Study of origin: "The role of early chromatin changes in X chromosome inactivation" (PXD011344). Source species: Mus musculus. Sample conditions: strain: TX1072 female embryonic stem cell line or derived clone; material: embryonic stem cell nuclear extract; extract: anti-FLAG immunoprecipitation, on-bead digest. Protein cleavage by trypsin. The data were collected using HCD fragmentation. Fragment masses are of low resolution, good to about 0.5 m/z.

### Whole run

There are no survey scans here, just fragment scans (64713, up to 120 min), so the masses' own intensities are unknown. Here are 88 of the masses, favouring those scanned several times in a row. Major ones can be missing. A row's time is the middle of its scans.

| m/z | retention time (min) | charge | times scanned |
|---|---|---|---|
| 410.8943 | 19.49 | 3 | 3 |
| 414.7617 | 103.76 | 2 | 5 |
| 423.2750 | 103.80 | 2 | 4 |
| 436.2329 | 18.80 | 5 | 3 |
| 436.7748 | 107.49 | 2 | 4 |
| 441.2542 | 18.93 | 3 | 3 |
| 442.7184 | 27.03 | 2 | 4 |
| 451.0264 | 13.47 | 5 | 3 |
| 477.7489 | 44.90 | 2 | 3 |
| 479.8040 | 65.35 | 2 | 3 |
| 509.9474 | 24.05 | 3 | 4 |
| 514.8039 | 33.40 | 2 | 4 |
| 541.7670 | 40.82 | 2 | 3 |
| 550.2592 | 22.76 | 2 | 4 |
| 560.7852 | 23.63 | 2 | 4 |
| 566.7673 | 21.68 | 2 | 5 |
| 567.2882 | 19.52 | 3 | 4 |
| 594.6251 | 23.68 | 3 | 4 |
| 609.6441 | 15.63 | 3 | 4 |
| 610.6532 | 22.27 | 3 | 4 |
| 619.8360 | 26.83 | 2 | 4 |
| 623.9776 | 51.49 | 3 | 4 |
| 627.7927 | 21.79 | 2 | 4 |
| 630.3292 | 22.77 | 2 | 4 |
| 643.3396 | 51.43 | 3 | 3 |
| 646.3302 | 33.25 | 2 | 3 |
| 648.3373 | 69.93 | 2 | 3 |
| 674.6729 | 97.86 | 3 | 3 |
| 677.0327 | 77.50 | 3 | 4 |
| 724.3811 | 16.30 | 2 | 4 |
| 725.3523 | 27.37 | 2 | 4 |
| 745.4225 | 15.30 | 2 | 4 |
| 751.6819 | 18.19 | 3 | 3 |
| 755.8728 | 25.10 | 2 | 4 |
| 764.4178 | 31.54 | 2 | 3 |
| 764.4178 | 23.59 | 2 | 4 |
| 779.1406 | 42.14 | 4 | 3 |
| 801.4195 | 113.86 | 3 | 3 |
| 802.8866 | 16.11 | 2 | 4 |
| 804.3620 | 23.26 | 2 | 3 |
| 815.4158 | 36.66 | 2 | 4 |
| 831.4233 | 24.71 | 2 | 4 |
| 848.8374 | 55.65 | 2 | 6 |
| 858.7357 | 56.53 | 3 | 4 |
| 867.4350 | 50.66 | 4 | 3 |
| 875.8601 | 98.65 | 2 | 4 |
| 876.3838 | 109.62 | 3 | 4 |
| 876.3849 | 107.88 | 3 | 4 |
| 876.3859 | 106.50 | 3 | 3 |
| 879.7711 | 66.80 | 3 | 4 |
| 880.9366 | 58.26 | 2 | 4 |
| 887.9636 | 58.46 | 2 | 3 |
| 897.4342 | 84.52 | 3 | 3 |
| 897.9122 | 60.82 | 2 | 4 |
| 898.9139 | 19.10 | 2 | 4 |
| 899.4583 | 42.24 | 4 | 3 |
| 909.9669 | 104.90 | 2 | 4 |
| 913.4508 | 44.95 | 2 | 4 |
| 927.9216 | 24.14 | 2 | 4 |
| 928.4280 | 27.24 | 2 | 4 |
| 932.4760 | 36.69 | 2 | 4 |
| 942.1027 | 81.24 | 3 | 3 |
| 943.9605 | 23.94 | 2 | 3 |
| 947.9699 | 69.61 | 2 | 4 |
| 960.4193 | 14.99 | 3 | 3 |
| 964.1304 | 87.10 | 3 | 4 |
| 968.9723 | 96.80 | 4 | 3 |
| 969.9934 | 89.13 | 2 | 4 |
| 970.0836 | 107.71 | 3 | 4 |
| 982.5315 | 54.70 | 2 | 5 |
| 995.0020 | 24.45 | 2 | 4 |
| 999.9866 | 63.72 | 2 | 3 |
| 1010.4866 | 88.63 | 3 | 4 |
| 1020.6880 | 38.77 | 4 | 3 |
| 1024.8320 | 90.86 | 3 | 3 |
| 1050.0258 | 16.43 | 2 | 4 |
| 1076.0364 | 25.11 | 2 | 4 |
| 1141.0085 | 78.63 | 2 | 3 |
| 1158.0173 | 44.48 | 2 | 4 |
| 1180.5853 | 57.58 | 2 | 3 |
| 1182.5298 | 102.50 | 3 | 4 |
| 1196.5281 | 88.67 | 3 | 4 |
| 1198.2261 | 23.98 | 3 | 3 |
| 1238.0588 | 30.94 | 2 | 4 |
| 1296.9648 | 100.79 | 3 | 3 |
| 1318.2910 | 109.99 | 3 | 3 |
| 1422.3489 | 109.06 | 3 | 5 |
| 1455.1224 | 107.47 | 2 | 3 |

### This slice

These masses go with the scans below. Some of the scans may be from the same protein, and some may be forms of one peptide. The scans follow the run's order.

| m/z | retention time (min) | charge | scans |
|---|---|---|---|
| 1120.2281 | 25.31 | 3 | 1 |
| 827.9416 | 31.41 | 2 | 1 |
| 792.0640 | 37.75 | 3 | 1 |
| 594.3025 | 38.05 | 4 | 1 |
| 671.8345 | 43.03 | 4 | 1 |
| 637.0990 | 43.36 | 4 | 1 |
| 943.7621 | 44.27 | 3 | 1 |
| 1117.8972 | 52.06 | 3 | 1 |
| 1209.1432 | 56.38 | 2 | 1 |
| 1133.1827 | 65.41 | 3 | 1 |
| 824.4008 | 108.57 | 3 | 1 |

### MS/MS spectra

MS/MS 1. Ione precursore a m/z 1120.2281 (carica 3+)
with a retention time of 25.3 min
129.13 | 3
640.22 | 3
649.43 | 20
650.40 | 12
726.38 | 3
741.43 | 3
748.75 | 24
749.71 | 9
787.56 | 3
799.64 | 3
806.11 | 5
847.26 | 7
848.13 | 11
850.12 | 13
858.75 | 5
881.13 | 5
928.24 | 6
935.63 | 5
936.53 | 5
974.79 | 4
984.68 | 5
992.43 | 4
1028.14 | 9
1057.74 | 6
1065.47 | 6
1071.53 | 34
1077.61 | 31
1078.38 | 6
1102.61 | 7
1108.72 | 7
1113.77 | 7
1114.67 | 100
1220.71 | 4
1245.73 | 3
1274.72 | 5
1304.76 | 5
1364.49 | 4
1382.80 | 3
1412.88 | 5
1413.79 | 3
Sequence: unidentified

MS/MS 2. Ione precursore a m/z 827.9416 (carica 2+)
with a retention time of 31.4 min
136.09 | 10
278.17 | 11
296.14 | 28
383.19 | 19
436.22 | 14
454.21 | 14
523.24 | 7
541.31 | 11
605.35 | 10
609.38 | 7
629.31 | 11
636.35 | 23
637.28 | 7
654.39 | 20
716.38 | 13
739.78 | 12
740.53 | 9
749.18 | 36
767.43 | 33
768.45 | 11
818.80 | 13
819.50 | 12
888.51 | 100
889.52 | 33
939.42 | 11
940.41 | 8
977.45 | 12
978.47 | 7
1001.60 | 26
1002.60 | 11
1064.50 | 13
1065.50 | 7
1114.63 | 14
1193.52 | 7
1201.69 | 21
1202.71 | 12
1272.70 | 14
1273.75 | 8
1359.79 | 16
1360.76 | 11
Sequence: SAHSASLIPSVSNGSLK - 99%
Assigned peaks: 278.17 -> b(3)-H2O, 296.14 -> b(3), 383.19 -> b(4), 436.22 -> b(5)-H2O, 454.21 -> b(5), 523.24 -> b(6)-H2O, 541.31 -> b(6), 605.35 -> y(6), 636.35 -> b(7)-H2O, 654.39 -> b(7), 749.18 -> y(15)++, 767.43 -> b(8), 768.45 -> b(8) M+1, 818.80 -> parent-H2O++, 888.51 -> y(9), 889.52 -> y(9) M+1, 1001.60 -> y(10), 1002.60 -> y(10) M+1, 1114.63 -> y(11), 1201.69 -> y(12), 1202.71 -> y(12) M+1, 1272.70 -> y(13), 1273.75 -> y(13) M+1, 1359.79 -> y(14), 1360.76 -> y(14) M+1

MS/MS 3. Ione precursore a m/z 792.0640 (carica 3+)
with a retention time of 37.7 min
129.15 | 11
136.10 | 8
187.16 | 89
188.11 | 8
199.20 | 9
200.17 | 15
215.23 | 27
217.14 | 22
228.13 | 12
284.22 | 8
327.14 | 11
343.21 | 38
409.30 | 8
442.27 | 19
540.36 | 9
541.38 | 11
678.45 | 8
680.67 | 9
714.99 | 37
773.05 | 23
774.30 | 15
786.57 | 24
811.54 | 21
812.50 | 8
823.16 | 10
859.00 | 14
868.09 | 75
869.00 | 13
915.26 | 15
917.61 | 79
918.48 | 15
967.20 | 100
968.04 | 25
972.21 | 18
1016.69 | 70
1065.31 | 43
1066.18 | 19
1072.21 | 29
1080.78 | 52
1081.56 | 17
Sequence: TLQVVVYEEEEEDGTLKQHK - 99%
Assigned peaks: 129.15 -> y(1)-H2O, 136.10 -> Y immonium, 187.16 -> a(2), 215.23 -> b(2), 284.22 -> y(2), 327.14 -> y(5)++, 343.21 -> b(3), 442.27 -> b(4), 540.36 -> y(4), 541.38 -> b(5), 678.45 -> y(17)+++, 811.54 -> y(7), 812.50 -> y(7) M+1, 859.00 -> y(14)-H2O++, 868.09 -> y(14)++, 917.61 -> y(15)++, 967.20 -> y(16)++, 1016.69 -> y(17)++, 1080.78 -> y(18)++

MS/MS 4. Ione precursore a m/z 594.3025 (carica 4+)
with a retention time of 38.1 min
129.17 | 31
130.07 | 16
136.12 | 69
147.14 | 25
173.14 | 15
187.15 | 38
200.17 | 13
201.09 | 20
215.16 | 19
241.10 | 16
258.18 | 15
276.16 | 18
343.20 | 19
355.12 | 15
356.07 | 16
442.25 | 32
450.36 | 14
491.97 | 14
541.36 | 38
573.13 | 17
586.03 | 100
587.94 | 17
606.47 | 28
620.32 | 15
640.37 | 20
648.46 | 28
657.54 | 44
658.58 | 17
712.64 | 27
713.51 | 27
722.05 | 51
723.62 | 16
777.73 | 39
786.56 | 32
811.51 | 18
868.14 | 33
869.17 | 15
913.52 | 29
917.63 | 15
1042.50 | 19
Same neutral mass as scan 3, at another charge and at about the same time. Recurring here: that scan's b(2), b(3), b(4), b(5), y(7), y(14)++ and y(15)++.
Sequence: TLQVVVYEEEEEDGTLKQHK - 99%
Assigned peaks: 129.17 -> y(1)-H2O, 136.12 -> Y immonium, 147.14 -> y(1), 187.15 -> a(2), 215.16 -> b(2), 343.20 -> b(3), 442.25 -> b(4), 541.36 -> b(5), 640.37 -> b(6), 648.46 -> y(11)-H2O++, 657.54 -> y(11)++, 722.05 -> y(12)++, 786.56 -> y(13)++, 811.51 -> y(7), 868.14 -> y(14)++, 917.63 -> y(15)++

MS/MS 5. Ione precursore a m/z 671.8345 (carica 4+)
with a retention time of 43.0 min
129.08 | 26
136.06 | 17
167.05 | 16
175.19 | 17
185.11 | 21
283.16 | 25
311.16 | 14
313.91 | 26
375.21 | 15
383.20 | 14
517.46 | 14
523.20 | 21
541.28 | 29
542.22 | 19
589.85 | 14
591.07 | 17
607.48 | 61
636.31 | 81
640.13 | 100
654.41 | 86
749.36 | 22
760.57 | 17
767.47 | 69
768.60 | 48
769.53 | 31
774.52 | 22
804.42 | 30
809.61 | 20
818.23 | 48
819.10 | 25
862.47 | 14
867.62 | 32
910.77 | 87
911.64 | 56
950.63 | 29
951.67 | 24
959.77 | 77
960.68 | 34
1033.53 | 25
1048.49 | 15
Compared with scan 2, this peptide measures about 1029.44 Da heavier. Shared peaks include scan 2's b(4), b(6), b(7) and b(8).
Sequence: SAHSASLIPSVSNGSLKFQS(ph)PPHAGK - 75%
Assigned peaks: 129.08 -> y(1)-H2O, 383.20 -> b(4), 523.20 -> b(6)-H2O, 541.28 -> b(6), 636.31 -> b(7)-H2O, 640.13 -> y(18)+++ or y(12)-H3PO4++, 654.41 -> b(7), 749.36 -> b(8)-H2O, 767.47 -> b(8), 774.52 -> y(14)++, 804.42 -> b(23)+++, 818.23 -> y(15)++, 867.62 -> y(16)++, 910.77 -> y(18)-H3PO4++ or y(17)++, 950.63 -> y(9)-H3PO4 or y(18)-H2O++, 959.77 -> y(18)++, 1048.49 -> y(9)

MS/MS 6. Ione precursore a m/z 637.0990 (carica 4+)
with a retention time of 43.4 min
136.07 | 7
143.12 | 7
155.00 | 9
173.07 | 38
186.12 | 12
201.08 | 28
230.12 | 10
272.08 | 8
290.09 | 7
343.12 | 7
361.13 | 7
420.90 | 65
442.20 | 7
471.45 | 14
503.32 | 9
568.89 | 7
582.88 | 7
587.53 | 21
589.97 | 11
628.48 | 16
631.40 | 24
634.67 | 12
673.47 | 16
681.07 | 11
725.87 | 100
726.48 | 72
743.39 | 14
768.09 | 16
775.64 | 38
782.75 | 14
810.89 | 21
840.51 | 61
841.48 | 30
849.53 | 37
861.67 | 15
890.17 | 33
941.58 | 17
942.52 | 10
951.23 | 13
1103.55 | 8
Sequence: AETQSQPHVLSAELLTPGVQGVRK - 90%
Assigned peaks: 173.07 -> a(2), 201.08 -> b(2), 230.12 -> y(4)++, 420.90 -> y(8)++, 442.20 -> y(4)-NH3, 471.45 -> y(9)++, 587.53 -> y(5), 589.97 -> b(11)++, 634.67 -> y(18)+++, 681.07 -> b(13)-H2O++, 743.39 -> y(7), 775.64 -> y(15)-H2O++, 782.75 -> y(22)+++, 840.51 -> y(8), 841.48 -> y(8) M+1, 941.58 -> y(9), 942.52 -> y(9) M+1, 951.23 -> y(18)++

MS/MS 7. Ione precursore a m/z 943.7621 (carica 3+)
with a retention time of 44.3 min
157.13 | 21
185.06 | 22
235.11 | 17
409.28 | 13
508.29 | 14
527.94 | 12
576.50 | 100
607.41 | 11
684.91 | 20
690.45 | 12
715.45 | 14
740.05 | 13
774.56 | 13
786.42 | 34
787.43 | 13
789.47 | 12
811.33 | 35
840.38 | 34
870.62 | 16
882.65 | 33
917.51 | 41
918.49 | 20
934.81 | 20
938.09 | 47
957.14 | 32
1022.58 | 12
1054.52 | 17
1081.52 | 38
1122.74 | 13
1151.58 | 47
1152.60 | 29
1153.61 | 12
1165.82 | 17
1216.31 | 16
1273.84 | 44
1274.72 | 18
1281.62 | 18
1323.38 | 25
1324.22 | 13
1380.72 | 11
Sequence: no reliable match

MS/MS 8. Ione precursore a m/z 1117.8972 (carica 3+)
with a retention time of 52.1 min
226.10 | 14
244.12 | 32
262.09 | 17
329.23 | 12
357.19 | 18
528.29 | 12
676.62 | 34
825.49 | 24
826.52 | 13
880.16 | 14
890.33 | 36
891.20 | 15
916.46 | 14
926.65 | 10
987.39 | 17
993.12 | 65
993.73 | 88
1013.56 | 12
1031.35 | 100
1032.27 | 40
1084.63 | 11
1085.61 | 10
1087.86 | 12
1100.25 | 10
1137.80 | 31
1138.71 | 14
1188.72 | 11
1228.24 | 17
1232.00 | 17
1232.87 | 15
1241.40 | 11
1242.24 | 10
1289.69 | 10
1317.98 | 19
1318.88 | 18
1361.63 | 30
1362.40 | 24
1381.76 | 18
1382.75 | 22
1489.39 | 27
Sequence: SSSLPSASGDSSNLPN(deam)APATKPSIASTPLSPQAGR - 40% / SSSLPSASGDSSN(deam)LPNAPATKPSIASTPLSPQAGR - 35%
Assigned peaks, assuming the first: 244.12 -> b(3)-H2O, 262.09 -> b(3), 357.19 -> b(4)-H2O, 528.29 -> y(5), 825.49 -> y(8), 826.52 -> y(8) M+1, 890.33 -> y(18)++, 926.65 -> y(9), 993.12 -> y(31)+++, 1013.56 -> y(10), 1031.35 -> y(21)++ or y(32)+++, 1084.63 -> y(11), 1085.61 -> y(11) M+1, 1087.86 -> y(22)++, 1188.72 -> y(24)++, 1232.00 -> y(25)++, 1289.69 -> y(26)++, 1317.98 -> y(27)++, 1361.63 -> y(28)++, 1381.76 -> y(14), 1489.39 -> y(31)++

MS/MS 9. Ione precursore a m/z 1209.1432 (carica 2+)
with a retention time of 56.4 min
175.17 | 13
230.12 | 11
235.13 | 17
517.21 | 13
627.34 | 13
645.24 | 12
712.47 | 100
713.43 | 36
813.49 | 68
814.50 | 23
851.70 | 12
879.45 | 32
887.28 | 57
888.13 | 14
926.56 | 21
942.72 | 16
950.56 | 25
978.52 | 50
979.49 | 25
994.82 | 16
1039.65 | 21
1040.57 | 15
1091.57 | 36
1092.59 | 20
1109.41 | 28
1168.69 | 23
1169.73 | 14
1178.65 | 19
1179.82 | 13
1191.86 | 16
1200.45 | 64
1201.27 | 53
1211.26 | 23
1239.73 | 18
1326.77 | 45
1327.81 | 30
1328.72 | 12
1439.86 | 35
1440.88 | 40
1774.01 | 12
Relative to scan 6, the neutral mass is about 128.10 Da lighter. Moved by the same mass, divided by the ion's charge: that scan's y(8) to 712.47 (y(7) here), y(9) to 813.49 (y(8) here), y(18)++ to 887.28 (y(17)++ here).
Sequence: AETQSQPHVLSAELLTPGVQGVR - 99%
Assigned peaks: 175.17 -> y(1), 517.21 -> b(5), 627.34 -> b(6)-H2O, 645.24 -> b(6), 712.47 -> y(7), 713.43 -> y(7) M+1, 813.49 -> y(8), 814.50 -> y(8) M+1, 879.45 -> b(8), 887.28 -> y(17)++, 926.56 -> y(9), 950.56 -> a(9), 978.52 -> b(9), 979.49 -> b(9) M+1, 994.82 -> y(19)++, 1039.65 -> y(10), 1040.57 -> y(10) M+1, 1091.57 -> b(10), 1092.59 -> b(10) M+1, 1109.41 -> y(21)++, 1168.69 -> y(11), 1169.73 -> y(11) M+1, 1178.65 -> b(11), 1179.82 -> b(11) M+1, 1200.45 -> parent-H2O++, 1239.73 -> y(12), 1326.77 -> y(13), 1327.81 -> y(13) M+1, 1439.86 -> y(14), 1440.88 -> y(14) M+1

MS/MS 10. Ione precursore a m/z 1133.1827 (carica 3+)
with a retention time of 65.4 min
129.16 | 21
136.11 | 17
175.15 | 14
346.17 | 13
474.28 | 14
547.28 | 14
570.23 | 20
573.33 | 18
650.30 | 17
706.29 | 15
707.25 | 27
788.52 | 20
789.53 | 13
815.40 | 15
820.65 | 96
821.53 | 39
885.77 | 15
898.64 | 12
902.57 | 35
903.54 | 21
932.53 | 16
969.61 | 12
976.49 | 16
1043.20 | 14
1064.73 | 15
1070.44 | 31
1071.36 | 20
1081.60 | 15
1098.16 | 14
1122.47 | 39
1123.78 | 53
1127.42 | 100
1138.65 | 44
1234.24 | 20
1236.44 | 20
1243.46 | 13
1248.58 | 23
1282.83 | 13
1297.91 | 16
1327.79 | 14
Sequence: unidentified

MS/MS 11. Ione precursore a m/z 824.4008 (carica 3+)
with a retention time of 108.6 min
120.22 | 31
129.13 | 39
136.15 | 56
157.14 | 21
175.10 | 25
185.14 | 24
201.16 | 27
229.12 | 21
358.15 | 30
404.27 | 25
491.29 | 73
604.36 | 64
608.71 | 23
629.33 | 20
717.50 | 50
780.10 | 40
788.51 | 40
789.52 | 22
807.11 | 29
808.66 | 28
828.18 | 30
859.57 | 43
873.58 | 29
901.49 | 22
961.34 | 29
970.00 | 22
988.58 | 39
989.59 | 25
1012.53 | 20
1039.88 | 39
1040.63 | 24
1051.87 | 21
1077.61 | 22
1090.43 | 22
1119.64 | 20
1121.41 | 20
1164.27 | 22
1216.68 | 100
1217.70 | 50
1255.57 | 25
Sequence: ESYPTSPQAFFPMEAALLSSAAR - 99%
Assigned peaks: 120.22 -> F immonium, 136.15 -> Y immonium, 157.14 -> y(1)-H2O, 175.10 -> y(1), 229.12 -> y(2)-NH3, 404.27 -> y(4), 491.29 -> y(5), 604.36 -> y(6), 608.71 -> y(12)++, 717.50 -> y(7), 788.51 -> y(8), 789.52 -> y(8) M+1, 807.11 -> b(14)++, 859.57 -> y(9), 961.34 -> b(9), 988.58 -> y(10), 989.59 -> y(10) M+1, 1090.43 -> b(10)-H2O, 1119.64 -> y(11), 1216.68 -> y(12), 1217.70 -> y(12) M+1, 1255.57 -> b(11)

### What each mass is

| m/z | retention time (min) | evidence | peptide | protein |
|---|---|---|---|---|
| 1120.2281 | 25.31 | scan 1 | unknown | - |
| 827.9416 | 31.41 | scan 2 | SAHSASLIPSVSNGSLK | Skt |
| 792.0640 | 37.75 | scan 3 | TLQVVVYEEEEEDGTLKQHK | Skt |
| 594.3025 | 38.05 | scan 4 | TLQVVVYEEEEEDGTLKQHK | Skt |
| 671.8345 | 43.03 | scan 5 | SAHSASLIPSVSNGSLKFQS(ph)PPHAGK (uncertain) | Skt, if the peptide is right |
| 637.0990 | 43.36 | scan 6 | AETQSQPHVLSAELLTPGVQGVRK | Skt |
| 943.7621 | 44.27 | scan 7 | unknown | - |
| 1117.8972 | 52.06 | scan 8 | SSSLPSASGDSSNLPN(deam)APATKPSIASTPLSPQAGR (only a guess) | Skt, if the peptide is right |
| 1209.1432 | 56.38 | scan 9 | AETQSQPHVLSAELLTPGVQGVR | Skt |
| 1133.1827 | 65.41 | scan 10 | unknown | - |
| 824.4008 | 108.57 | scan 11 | ESYPTSPQAFFPMEAALLSSAAR | Dact2 |

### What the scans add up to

- Scans 2, 3, 4, 6 and 9: 4 peptides of Sickle tail protein (Skt, A2AQ25). These scans cover residues 1520-1543, 1601-1620 and 1849-1865 of its 1946 residues. Scans 5 and 8 may belong here too.